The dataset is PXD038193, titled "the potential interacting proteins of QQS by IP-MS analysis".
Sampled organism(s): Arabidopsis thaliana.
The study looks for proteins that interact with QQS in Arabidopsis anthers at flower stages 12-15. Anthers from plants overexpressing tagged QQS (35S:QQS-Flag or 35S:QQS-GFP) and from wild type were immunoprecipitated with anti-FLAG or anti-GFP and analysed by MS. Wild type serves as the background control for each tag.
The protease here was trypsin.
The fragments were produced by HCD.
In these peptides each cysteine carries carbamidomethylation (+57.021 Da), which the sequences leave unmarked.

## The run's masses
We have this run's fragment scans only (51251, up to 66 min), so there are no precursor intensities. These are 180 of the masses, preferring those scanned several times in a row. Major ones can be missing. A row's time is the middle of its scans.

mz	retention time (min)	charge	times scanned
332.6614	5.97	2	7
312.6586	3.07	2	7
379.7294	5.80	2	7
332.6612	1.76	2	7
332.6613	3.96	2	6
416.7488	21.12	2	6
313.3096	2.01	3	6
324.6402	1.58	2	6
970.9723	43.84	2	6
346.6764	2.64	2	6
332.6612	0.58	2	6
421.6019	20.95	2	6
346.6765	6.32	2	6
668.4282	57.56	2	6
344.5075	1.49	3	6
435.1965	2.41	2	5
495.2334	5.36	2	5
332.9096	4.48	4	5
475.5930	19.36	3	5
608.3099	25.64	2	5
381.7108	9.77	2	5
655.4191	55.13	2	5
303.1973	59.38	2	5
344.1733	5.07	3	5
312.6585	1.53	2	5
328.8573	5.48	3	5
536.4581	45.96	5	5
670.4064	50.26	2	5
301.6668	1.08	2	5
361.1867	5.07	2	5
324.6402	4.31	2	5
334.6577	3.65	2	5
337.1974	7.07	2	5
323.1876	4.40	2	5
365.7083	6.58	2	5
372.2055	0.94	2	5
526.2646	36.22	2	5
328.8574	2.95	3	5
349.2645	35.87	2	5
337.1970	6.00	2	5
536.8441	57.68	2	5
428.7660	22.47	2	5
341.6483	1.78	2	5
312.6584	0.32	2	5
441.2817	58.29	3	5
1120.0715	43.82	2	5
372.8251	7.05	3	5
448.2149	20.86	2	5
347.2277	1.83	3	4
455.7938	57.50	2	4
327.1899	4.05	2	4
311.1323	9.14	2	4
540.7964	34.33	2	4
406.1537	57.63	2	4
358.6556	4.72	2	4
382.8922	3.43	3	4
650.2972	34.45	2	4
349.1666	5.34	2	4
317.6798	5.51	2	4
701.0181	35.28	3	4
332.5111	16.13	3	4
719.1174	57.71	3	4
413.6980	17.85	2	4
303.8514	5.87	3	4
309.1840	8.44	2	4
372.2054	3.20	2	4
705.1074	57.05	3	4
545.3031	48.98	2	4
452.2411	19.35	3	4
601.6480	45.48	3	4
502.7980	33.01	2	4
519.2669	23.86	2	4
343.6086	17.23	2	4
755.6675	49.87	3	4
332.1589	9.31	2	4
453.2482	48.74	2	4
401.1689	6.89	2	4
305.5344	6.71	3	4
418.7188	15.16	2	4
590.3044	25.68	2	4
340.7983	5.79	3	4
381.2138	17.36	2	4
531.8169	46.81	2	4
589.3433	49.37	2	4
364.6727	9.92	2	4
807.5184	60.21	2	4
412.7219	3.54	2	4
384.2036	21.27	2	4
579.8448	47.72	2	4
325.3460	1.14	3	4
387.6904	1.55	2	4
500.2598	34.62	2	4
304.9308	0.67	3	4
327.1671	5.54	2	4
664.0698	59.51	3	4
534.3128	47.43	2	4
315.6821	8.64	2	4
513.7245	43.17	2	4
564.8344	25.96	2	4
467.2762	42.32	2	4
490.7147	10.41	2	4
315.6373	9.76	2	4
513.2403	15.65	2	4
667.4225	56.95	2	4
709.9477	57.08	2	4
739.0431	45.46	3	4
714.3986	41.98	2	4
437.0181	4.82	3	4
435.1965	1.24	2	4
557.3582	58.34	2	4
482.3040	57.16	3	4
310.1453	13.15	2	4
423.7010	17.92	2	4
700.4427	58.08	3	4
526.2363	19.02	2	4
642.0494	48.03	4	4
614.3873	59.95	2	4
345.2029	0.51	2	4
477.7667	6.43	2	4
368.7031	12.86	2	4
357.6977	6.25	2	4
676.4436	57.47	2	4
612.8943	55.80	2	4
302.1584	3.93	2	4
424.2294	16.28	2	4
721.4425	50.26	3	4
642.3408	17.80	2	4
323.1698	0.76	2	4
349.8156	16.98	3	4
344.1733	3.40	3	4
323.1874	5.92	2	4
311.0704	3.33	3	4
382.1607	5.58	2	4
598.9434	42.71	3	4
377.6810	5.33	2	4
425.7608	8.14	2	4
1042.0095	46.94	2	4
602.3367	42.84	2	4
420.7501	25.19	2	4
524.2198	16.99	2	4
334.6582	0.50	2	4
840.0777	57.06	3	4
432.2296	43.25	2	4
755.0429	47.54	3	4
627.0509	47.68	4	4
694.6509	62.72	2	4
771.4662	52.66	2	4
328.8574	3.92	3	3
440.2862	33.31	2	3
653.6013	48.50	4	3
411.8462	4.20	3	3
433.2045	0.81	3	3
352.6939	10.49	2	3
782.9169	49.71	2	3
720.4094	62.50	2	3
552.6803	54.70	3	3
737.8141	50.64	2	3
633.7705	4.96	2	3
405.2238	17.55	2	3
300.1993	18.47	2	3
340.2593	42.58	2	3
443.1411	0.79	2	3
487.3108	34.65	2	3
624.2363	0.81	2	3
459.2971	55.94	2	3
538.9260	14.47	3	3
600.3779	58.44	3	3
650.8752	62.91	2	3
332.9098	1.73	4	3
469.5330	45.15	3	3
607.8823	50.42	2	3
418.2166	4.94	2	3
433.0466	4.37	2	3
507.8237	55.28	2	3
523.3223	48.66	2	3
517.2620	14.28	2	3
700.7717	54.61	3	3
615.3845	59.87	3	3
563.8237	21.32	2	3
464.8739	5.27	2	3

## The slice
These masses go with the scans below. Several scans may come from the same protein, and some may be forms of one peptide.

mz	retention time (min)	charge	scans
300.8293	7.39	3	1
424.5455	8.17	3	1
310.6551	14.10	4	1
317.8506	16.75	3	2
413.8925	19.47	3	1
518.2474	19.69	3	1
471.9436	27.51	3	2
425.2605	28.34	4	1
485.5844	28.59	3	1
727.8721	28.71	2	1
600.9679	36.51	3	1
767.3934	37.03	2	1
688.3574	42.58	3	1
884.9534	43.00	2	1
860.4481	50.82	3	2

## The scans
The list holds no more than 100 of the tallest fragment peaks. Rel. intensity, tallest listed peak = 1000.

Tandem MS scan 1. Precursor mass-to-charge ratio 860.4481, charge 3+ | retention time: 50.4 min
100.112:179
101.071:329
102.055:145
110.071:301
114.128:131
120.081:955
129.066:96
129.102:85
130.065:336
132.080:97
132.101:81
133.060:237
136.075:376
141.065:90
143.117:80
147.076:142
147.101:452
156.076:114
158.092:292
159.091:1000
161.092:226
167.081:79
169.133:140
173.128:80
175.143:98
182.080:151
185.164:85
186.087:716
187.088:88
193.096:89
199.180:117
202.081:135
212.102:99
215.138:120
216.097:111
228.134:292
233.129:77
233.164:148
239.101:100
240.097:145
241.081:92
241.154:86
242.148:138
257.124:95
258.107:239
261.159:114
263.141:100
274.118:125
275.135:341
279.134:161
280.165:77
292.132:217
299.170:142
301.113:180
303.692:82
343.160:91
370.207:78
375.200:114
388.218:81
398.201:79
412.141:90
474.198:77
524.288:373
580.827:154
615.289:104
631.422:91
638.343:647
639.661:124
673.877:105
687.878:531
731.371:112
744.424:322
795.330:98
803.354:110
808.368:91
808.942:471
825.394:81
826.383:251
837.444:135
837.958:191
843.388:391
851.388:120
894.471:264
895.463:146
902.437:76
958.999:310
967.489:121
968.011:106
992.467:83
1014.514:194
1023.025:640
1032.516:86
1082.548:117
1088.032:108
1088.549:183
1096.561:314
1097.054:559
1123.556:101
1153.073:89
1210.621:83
What each peak is: 161.092 y2 +AA, 275.135 y3 +N, 388.218 y4 +I, 242.148 b2 +IQ, 524.288 b9++, 580.827 b10++ +I, 638.343 b11++ +D, 687.878 b12++ +V, 744.424 b13++ +L, 808.942 b14++ +E, 837.444 b15++ +G, 894.471 b16++ +N, 958.999 b17++ +E, 1023.025 b18++ +Q, 1096.561 b19++ +F, 257.124 y3-H2O, 258.107 y3-NH3, 370.207 y4-H2O, 1014.514 b18-NH3++, 1088.032 b19-NH3++, 299.170 internal-INA, 301.113 internal-EGN, 343.160 internal-NID, 375.200 internal-FIN, 101.071 imm(Q), 102.055 imm(E), 110.071 imm(H), 120.081 imm(F), 1097.054 b19++ 13C
Proposed peptides:
1. IQVRLGEHNIDVLEGNEQFINAA	high

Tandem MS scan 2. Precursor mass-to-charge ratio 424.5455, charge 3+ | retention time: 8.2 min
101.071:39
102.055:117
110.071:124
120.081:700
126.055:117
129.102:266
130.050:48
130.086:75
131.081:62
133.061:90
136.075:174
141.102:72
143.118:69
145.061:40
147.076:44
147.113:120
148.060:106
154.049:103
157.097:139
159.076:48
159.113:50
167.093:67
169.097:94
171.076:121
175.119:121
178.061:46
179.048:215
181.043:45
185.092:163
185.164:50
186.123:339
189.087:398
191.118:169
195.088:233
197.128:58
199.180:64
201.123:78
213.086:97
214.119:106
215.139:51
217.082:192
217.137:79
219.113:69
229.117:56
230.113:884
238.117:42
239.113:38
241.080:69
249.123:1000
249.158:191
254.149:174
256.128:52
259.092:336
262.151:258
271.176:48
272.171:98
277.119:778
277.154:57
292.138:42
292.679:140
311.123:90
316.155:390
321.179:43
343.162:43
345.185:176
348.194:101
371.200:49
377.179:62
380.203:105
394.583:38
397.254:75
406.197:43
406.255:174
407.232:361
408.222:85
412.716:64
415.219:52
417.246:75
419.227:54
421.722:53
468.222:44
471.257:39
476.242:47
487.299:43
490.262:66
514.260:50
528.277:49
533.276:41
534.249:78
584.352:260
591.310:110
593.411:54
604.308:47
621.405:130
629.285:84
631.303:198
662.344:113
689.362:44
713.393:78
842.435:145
What each peak is: 175.119 y1 +R, 272.171 y2 +P, 487.299 y4 +SK, 584.352 y5 +P, 292.679 y5++, 713.393 y6 +E, 842.435 y7 +E, 421.722 y7++, 471.257 y8++ +V, 528.277 y9++ +N, 217.082 b2 +SE, 348.194 y6-H2O++, 412.716 y7-H2O++, 189.087 a2, 102.055 imm(E)
Proposed peptides:
1. SENVEEPSKPR	fairly high

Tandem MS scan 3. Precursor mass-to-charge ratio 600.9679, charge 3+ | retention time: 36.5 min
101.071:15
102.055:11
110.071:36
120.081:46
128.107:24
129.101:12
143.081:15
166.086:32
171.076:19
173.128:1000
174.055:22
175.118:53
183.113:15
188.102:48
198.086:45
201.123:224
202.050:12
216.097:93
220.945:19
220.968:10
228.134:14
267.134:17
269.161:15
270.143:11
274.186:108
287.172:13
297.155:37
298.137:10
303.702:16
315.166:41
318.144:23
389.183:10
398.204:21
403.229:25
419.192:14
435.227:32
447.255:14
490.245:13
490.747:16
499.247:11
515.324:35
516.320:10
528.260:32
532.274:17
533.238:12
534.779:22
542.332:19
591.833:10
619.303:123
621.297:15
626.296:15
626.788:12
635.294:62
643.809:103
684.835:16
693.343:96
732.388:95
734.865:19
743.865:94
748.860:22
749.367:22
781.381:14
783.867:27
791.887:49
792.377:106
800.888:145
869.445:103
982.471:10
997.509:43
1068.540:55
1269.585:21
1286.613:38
What each peak is: 175.118 y1 +R, 274.186 y2 +V, 403.229 y3 +E, 532.274 y4 +E, 619.303 y5 +S, 732.388 y6 +L, 869.445 y7 +H, 435.227 y7++, 997.509 y8 +Q, 1068.540 y9 +A, 534.779 y9++, 1286.613 y10 +W[+31.9898], 643.809 y10++, 693.343 y11++ +V, 743.865 y12++ +T, 800.888 y13++ +N, 201.123 b2 +SL, 315.166 b3 +N, 490.747 y8-NH3++, 1269.585 y10-NH3, 635.294 y10-NH3++, 684.835 y11-NH3++, 734.865 y12-H2O++, 791.887 y13-H2O++, 792.377 y13-NH3++, 183.113 b2-H2O, 297.155 b3-H2O, 298.137 b3-NH3, 398.204 b4-H2O, 173.128 a2, 287.172 a3, 188.102 internal-NT-CO, 198.086 internal-NT-H2O, 216.097 internal-NT, 228.134 internal-LN, 318.144 internal-VW[+31.9898], 389.183 internal-VW[+31.9898]A, 419.192 internal-TVW[+31.9898], 533.238 internal-NTVW[+31.9898], 101.071 imm(Q), 102.055 imm(E), 110.071 imm(H)
Proposed peptides:
1. SLNTVW[+31.9898]AQHLSEEVR	fairly high

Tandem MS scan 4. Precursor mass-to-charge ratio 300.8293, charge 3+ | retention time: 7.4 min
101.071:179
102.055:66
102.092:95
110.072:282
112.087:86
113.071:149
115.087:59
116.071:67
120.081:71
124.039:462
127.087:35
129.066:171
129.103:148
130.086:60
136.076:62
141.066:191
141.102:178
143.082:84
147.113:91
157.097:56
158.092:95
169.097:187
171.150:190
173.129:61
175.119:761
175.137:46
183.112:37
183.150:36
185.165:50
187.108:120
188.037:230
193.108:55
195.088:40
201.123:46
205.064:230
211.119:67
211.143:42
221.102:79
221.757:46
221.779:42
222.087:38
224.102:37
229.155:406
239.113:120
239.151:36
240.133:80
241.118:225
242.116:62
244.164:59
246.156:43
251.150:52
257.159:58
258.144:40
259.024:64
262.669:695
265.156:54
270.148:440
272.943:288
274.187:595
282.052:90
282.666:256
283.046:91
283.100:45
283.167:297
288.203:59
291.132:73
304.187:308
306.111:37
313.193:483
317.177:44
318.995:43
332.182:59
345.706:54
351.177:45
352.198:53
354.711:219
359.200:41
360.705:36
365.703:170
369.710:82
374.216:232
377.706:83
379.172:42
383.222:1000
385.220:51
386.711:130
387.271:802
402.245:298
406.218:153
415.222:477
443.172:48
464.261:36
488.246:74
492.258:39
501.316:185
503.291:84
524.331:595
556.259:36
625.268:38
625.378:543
What each peak is: 175.119 y1 +R, 274.187 y2 +V, 387.271 y3 +I, 524.331 y4 +H, 262.669 y4++, 625.378 y5 +T, 313.193 y5++, 386.711 y6++ +M[+15.9949], 258.144 y6+++, 415.222 y7++ +G, 129.066 b2 +AG, 158.092 y1-NH3, 257.159 y2-NH3, 304.187 y5-H2O++, 354.711 y6-CH4SO++, 377.706 y6-H2O++, 383.222 y7-CH4SO++, 406.218 y7-H2O++, 101.071 a2, 205.064 internal-GM[+15.9949], 211.119 internal-TH-CO, 221.102 internal-TH-H2O, 239.113 internal-TH, 251.150 internal-HI, 306.111 internal-GM[+15.9949]T, 352.198 internal-THI, 443.172 internal-GM[+15.9949]TH, 110.072 imm(H), 112.087 imm(R-NH3)
Proposed peptides:
1. AGM[+15.9949]THIVR	high

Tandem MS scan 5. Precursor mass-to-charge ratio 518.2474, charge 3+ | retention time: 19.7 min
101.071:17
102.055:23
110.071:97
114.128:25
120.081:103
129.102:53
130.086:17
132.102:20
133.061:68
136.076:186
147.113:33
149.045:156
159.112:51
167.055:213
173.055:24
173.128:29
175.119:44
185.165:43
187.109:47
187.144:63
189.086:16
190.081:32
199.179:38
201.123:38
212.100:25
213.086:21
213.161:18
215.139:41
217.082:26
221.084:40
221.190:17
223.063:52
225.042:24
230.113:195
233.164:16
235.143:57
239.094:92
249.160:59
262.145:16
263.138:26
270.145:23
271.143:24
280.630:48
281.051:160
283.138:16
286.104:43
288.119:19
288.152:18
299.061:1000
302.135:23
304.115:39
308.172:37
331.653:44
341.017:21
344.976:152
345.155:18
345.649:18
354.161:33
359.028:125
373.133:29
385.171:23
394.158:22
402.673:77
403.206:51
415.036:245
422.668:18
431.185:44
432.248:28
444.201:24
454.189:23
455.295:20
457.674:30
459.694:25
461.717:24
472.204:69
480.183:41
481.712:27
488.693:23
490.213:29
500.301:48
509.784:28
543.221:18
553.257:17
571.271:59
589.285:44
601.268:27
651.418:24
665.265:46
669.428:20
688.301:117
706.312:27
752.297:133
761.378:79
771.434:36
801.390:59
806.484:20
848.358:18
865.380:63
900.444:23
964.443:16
What each peak is: 175.119 y1 +R, 403.206 y3 +NN, 665.265 y5 +M[+15.9949]D, 752.297 y6 +S, 865.380 y7 +L, 964.443 y8 +V, 187.109 b2 +VS, 302.135 b3 +D, 490.213 b5 +TS, 589.285 b6 +V, 601.268 y5-CH4SO, 688.301 y6-CH4SO, 801.390 y7-CH4SO, 848.358 y7-NH3, 385.171 b4-H2O, 472.204 b5-H2O, 571.271 b6-H2O, 159.112 a2
Proposed peptides:
1. VSDTSVVLSM[+15.9949]DNNR	fairly high

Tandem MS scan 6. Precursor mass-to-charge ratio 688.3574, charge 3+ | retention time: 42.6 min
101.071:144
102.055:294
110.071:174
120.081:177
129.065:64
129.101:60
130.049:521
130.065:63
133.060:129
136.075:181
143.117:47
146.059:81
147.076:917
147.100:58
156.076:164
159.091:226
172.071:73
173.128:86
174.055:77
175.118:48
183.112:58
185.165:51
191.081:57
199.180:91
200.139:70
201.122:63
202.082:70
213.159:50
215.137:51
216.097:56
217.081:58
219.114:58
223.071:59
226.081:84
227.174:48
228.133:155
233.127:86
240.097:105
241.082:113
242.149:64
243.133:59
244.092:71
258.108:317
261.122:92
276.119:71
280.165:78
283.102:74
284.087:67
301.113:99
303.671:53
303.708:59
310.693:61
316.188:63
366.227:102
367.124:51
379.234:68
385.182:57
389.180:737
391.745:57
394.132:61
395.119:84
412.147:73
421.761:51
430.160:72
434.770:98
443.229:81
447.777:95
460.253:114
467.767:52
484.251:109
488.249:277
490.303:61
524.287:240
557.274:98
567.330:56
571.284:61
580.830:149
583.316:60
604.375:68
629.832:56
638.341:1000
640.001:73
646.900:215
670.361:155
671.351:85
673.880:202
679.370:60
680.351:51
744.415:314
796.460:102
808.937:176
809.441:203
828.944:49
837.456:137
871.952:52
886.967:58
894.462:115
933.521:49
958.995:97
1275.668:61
Against scan 1, this peptide measures about 516.27 Da lighter. The peaks in common include that scan's b9++, b10++, b11++, b13++, b14++, b15++, b16++ and b17++.
What each peak is: 147.076 y1 +Q, 276.119 y2 +E, 242.149 b2 +IQ, 796.460 b7, 933.521 b8 +H, 524.287 b9++ +N, 580.830 b10++ +I, 1275.668 b11 +D, 638.341 b11++, 744.415 b13++ +VL, 808.937 b14++ +E, 837.456 b15++ +G, 894.462 b16++ +N, 958.995 b17++ +E, 129.065 y1-H2O, 130.049 y1-NH3, 258.108 y2-H2O, 430.160 y4-NH3, 629.832 b11-NH3++, 679.370 b12-NH3++, 828.944 b15-NH3++, 283.102 internal-EGN-H2O, 301.113 internal-EGN, 101.071 imm(Q), 102.055 imm(E), 110.071 imm(H), 809.441 b14++ 13C
Proposed peptides:
1. IQVRLGEHNIDVLEGNEQ	high

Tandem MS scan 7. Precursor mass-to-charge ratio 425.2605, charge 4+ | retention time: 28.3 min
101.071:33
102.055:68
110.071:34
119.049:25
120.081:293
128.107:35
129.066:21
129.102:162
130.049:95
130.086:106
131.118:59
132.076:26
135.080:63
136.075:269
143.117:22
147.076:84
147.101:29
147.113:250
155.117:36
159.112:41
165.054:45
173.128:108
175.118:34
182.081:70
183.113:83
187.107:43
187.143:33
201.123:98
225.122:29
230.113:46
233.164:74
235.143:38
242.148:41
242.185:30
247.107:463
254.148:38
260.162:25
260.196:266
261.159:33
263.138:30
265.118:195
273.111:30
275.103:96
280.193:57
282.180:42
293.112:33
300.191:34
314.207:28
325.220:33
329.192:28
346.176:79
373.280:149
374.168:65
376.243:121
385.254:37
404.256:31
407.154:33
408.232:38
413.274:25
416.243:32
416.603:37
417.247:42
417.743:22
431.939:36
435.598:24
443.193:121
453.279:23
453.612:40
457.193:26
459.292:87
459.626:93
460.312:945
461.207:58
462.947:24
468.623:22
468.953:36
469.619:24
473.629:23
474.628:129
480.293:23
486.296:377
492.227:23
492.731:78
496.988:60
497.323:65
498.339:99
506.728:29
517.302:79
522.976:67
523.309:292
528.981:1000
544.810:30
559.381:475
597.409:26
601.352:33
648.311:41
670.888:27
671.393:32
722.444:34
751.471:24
What each peak is: no ion series assigned
Proposed peptides: no reliable match

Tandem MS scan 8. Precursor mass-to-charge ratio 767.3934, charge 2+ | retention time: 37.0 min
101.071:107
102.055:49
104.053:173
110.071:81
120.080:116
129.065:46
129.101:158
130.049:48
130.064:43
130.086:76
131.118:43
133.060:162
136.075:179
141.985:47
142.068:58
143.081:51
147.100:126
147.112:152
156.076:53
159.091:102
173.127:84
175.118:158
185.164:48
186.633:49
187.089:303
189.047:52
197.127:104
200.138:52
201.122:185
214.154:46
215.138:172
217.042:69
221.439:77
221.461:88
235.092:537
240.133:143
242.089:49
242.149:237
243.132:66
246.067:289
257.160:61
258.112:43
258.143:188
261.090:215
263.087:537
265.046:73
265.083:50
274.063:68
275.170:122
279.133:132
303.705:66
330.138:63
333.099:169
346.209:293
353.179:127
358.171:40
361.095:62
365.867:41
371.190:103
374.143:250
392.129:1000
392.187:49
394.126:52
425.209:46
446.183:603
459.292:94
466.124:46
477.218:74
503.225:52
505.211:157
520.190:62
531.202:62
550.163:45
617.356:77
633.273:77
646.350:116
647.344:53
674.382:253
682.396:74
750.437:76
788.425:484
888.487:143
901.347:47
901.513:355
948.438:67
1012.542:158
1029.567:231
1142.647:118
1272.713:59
What each peak is: 147.112 y1 +K, 275.170 y2 +Q, 346.209 y3 +A, 459.292 y4 +I, 617.356 y6 +GT, 674.382 y7 +G, 788.425 y8 +N, 901.513 y9 +I, 1029.567 y10 +Q, 1142.647 y11 +I, 263.087 b2 +MM, 392.129 b3 +E, 505.211 b4 +I, 633.273 b5 +Q, 129.101 y1-H2O, 130.086 y1-NH3, 257.160 y2-H2O, 258.143 y2-NH3, 1012.542 y10-NH3, 235.092 a2, 477.218 a4, 197.127 internal-TI-H2O, 214.154 internal-IQ-CO, 215.138 internal-TI, 242.149 internal-IQ, 243.132 internal-EI, 261.090 internal-ME, 330.138 internal-NGGT, 353.179 internal-EIQ-H2O, 371.190 internal-EIQ, 101.071 imm(Q), 102.055 imm(E), 104.053 imm(M)
Proposed peptides:
1. MMEIQINGGTIAQK	high

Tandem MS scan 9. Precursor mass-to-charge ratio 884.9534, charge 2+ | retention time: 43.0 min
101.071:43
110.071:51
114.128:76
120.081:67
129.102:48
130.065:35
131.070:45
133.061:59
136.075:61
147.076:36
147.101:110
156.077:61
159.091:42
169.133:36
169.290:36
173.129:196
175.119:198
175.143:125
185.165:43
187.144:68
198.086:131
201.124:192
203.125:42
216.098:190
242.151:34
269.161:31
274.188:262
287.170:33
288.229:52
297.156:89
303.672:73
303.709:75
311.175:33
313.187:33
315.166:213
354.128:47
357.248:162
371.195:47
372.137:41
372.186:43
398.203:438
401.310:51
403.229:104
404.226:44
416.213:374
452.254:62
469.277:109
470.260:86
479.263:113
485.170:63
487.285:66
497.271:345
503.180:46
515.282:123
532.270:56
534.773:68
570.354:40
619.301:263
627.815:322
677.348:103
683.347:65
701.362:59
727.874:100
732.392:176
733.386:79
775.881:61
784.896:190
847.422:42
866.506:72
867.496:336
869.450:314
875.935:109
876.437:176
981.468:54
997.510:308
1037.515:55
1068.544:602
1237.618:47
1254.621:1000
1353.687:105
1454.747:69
Against scan 3, the neutral mass is about 31.99 Da lighter. Recurring here: that scan's y3, y4, y5, y6, y7, y8, y9 and y9++. Shifted by that mass, divided by the ion's charge: scan 3's y10 to 1254.621, y10++ to 627.815, y11++ to 677.348, y12++ to 727.874, y13++ to 784.896.
What each peak is: 175.119 y1 +R, 274.188 y2 +V, 403.229 y3 +E, 532.270 y4 +E, 619.301 y5 +S, 732.392 y6 +L, 869.450 y7 +H, 997.510 y8 +Q, 1068.544 y9 +A, 534.773 y9++, 1254.621 y10 +W, 627.815 y10++, 1353.687 y11 +V, 677.348 y11++, 1454.747 y12 +T, 727.874 y12++, 784.896 y13++ +N, 201.124 b2 +SL, 315.166 b3 +N, 416.213 b4 +T, 515.282 b5 +V, 701.362 b6 +W, 1037.515 b9 +AQH, 297.156 b3-H2O, 398.203 b4-H2O, 497.271 b5-H2O, 683.347 b6-H2O, 173.129 a2, 287.170 a3, 487.285 a5, 876.437 p-NH3++, 198.086 internal-NT-H2O, 216.098 internal-NT, 101.071 imm(Q), 110.071 imm(H), 159.091 imm(W)
Proposed peptides:
1. SLNTVWAQHLSEEVR	high

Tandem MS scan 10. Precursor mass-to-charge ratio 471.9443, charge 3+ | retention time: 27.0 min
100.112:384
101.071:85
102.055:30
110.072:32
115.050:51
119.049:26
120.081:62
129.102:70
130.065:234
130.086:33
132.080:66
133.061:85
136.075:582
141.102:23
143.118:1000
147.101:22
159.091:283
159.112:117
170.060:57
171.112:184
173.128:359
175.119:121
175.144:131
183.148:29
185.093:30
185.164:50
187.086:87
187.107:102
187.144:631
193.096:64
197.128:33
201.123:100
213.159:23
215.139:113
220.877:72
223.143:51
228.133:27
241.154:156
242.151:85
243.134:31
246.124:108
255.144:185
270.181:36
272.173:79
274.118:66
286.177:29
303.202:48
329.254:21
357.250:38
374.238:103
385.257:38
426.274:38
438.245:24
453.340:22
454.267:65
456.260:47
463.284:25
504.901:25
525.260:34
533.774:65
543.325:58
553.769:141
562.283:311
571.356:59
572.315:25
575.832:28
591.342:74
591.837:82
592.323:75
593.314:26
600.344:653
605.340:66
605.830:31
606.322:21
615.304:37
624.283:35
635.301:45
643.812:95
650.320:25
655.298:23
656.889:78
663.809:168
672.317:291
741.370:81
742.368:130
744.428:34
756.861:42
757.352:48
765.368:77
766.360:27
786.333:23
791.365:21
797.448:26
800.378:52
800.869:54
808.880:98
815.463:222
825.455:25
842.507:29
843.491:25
What each peak is: 175.119 y1 +R, 272.173 y2 +P, 385.257 y3 +L, 571.356 y5 +VS, 842.507 y8 +VAT, 543.325 y10++ +SR, 600.344 y11++ +N, 656.889 y12++ +L, 215.139 b2 +TL, 572.315 b5 +NSR, 255.144 y2-NH3, 228.133 y4-NH3++, 591.342 y11-H2O++, 591.837 y11-NH3++, 197.128 b2-H2O, 825.455 b8-H2O, 187.144 a2
Proposed peptides:
1. TLNSRVATVSLPR	high

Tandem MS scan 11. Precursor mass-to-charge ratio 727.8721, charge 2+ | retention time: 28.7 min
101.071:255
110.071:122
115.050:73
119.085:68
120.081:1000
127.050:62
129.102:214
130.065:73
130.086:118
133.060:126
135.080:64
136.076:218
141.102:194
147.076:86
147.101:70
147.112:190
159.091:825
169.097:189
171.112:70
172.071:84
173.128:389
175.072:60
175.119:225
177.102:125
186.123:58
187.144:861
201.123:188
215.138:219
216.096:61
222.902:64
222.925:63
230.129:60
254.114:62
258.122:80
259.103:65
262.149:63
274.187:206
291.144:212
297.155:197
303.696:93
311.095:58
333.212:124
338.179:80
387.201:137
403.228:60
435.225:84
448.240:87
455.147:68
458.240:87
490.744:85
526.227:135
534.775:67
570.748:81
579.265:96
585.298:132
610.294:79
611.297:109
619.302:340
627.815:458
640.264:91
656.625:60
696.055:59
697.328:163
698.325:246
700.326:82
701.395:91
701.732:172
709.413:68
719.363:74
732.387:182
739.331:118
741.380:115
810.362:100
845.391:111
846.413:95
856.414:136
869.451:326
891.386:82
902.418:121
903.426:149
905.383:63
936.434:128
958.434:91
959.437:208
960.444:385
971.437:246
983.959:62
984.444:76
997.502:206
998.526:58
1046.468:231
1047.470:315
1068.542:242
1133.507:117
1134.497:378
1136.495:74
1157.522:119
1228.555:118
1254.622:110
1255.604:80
Relative to scan 9, the neutral mass is about 314.16 Da lighter. The peaks in common include that scan's y5, y6, y7, y8, y9, y9++, y10 and y10++. Shifted by that mass: scan 9's b5 to 201.123 (b2 here), b6 to 387.201 (b3 here).
What each peak is: 175.119 y1 +R, 274.187 y2 +V, 403.228 y3 +E, 619.302 y5 +SE, 732.387 y6 +L, 869.451 y7 +H, 435.225 y7++, 997.502 y8 +Q, 1068.542 y9 +A, 534.775 y9++, 1254.622 y10 +W, 627.815 y10++, 201.123 b2 +TV, 387.201 b3 +W, 458.240 b4 +A, 490.744 y8-NH3++, 173.128 a2, 719.363 p-NH3++, 338.179 internal-HLS, 101.071 imm(Q), 110.071 imm(H), 159.091 imm(W)
Proposed peptides:
1. TVWAQHLSEEVR	high

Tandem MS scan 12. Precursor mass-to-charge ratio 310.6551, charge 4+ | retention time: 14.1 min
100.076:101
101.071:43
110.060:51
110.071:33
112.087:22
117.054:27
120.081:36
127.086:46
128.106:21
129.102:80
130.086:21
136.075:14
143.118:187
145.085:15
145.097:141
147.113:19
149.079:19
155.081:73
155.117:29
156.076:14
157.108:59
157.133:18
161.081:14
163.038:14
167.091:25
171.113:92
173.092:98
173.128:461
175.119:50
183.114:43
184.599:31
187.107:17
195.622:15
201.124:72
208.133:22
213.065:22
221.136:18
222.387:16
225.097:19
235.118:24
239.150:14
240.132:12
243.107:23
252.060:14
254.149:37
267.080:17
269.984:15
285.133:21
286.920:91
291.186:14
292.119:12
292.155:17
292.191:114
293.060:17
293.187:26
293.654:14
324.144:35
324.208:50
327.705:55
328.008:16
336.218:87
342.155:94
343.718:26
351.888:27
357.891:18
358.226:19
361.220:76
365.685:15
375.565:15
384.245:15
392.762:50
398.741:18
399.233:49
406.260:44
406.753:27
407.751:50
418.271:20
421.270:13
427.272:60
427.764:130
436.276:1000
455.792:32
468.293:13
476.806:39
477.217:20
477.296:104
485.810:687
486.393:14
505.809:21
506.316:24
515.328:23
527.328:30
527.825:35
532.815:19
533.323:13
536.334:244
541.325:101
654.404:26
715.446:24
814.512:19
What each peak is: 156.076 y1 +H, 243.107 y2 +S, 477.217 y4 +PH, 365.685 y7++ +PGV, 285.133 b2 +HF, 342.155 b3 +G, 225.097 y2-H2O, 324.144 b3-H2O, 110.071 imm(H), 120.081 imm(F)
Proposed peptides:
1. HFGPAPGVPHSH	very low

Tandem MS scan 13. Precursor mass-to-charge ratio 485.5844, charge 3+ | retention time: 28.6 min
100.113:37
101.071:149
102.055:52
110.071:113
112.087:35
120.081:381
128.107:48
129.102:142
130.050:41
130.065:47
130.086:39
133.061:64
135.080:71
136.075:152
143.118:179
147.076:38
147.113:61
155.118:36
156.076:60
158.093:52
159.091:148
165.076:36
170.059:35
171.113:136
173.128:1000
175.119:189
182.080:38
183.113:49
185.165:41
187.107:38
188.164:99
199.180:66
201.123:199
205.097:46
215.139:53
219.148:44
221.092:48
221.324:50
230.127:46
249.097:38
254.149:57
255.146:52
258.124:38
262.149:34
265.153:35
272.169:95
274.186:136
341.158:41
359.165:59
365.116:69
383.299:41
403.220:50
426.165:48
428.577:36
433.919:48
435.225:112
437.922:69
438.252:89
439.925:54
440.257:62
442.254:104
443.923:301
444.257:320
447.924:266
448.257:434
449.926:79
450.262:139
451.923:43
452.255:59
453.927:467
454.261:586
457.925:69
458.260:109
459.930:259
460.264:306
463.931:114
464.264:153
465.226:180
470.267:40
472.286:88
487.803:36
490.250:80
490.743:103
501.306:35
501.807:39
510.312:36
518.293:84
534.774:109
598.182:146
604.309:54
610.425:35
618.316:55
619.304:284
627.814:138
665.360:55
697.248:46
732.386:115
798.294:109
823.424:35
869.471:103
The same neutral mass as scan 11, in a different charge state and at about the same time. Shared peaks include that scan's b2, y1, y2, y5, y6, y7++, y9++ and y10++.
What each peak is: 175.119 y1 +R, 274.186 y2 +V, 619.304 y5 +SEE, 732.386 y6 +L, 435.225 y7++ +H, 534.774 y9++ +AQ, 627.814 y10++ +W, 201.123 b2 +TV, 158.093 y1-NH3, 258.124 y4-NH3++, 490.250 y8-H2O++, 490.743 y8-NH3++, 183.113 b2-H2O, 173.128 a2, 101.071 imm(Q), 102.055 imm(E), 110.071 imm(H), 112.087 imm(R-NH3), 159.091 imm(W)
Proposed peptides:
1. TVWAQHLSEEVR	high

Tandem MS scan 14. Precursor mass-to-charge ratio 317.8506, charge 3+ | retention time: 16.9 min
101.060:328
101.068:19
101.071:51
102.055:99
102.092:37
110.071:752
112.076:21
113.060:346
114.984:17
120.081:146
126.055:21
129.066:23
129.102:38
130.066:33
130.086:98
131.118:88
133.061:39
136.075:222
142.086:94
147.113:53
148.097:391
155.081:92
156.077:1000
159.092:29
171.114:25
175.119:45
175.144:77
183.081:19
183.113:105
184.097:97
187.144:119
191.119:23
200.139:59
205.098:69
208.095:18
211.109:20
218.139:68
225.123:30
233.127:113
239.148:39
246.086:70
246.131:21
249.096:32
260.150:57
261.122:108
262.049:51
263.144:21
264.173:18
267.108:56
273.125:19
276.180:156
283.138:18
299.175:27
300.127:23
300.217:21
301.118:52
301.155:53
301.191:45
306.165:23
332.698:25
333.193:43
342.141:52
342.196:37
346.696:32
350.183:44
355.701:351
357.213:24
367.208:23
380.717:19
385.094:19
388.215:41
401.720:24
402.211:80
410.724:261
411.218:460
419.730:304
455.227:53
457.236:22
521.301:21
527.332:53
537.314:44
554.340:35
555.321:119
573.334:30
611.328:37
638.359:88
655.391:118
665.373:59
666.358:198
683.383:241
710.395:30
What each peak is: 156.077 y1 +H, 342.141 y3 +GE, 455.227 y4 +L, 611.328 y5 +R, 306.165 y5++, 710.395 y6 +V, 355.701 y6++, 419.730 y7++ +Q, 267.108 y2-H2O, 346.696 y6-H2O++, 410.724 y7-H2O++, 411.218 y7-NH3++, 225.123 b2-NH3, 101.071 imm(Q), 102.055 imm(E), 110.071 imm(H)
Proposed peptides:
1. IQVRLGEH	high

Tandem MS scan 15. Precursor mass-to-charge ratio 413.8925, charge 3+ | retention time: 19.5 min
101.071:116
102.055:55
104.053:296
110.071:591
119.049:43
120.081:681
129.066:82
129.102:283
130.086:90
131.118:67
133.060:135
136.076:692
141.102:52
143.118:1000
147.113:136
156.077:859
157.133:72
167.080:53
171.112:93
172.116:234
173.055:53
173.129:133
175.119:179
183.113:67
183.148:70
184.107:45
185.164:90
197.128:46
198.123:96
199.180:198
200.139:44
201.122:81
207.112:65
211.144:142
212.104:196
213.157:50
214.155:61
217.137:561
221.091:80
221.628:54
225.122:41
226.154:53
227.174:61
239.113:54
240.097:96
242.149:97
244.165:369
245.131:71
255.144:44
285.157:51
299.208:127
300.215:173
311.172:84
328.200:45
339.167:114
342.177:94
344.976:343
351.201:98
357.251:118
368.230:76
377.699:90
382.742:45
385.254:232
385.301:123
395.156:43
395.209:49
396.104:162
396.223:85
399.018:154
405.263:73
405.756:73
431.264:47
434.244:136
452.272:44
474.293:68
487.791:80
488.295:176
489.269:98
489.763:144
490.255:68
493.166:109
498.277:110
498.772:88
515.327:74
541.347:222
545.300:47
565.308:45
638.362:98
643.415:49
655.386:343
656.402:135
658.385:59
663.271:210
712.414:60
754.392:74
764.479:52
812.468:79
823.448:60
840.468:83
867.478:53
What each peak is: 175.119 y1 +R, 285.157 y5++, 342.177 y6++ +N, 754.392 y7 +A, 377.699 y7++, 867.478 y8 +I, 434.244 y8++, 489.763 b9++, 823.448 b8-H2O, 110.071 imm(H)
Proposed peptides:
1. CLVIANLGHSR	low

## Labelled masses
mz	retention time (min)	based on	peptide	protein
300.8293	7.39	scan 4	AGM[+15.9949]THIVR	ARP1 (or a close relative)
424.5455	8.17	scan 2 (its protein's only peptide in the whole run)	SENVEEPSKPR	NOP2A (rests on one peptide)
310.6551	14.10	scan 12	HFGPAPGVPHSH (only a guess)	RPL18B (or a close relative), if the peptide is right
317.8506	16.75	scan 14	IQVRLGEH	Trypsin (P00761) of Sus scrofa, a contaminant
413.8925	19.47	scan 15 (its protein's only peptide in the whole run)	CLVIANLGHSR (only a guess)	At5g01700, if the peptide is right (rests on one peptide)
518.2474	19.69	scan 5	VSDTSVVLSM[+15.9949]DNNR	KRT5 of Homo sapiens (or a close relative), a contaminant
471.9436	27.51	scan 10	TLNSRVATVSLPR	Trypsin (P00761) of Sus scrofa, a contaminant
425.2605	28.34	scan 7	unlabelled	-
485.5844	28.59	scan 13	TVWAQHLSEEVR	ARP1
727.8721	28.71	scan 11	TVWAQHLSEEVR	ARP1
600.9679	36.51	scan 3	SLNTVW[+31.9898]AQHLSEEVR	ARP1
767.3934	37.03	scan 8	MMEIQINGGTIAQK	ARP1
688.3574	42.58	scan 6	IQVRLGEHNIDVLEGNEQ	Trypsin (P00761) of Sus scrofa, a contaminant
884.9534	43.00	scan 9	SLNTVWAQHLSEEVR	ARP1
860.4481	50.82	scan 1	IQVRLGEHNIDVLEGNEQFINAA	Trypsin (P00761) of Sus scrofa, a contaminant

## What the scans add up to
- Scans 1, 6, 10 and 14: 4 peptides of Trypsin (P00761, Sus scrofa), a common contaminant. These scans cover residues 54-76 and 103-115 of its 231 residues.
- Scans 3, 4, 8, 9, 11 and 13: 4 peptides of Large ribosomal subunit protein uL3z (ARP1, P17094). These scans cover residues 51-58, 101-115 and 181-194 of its 389 residues. 1 of the peptides could also come from a close relative.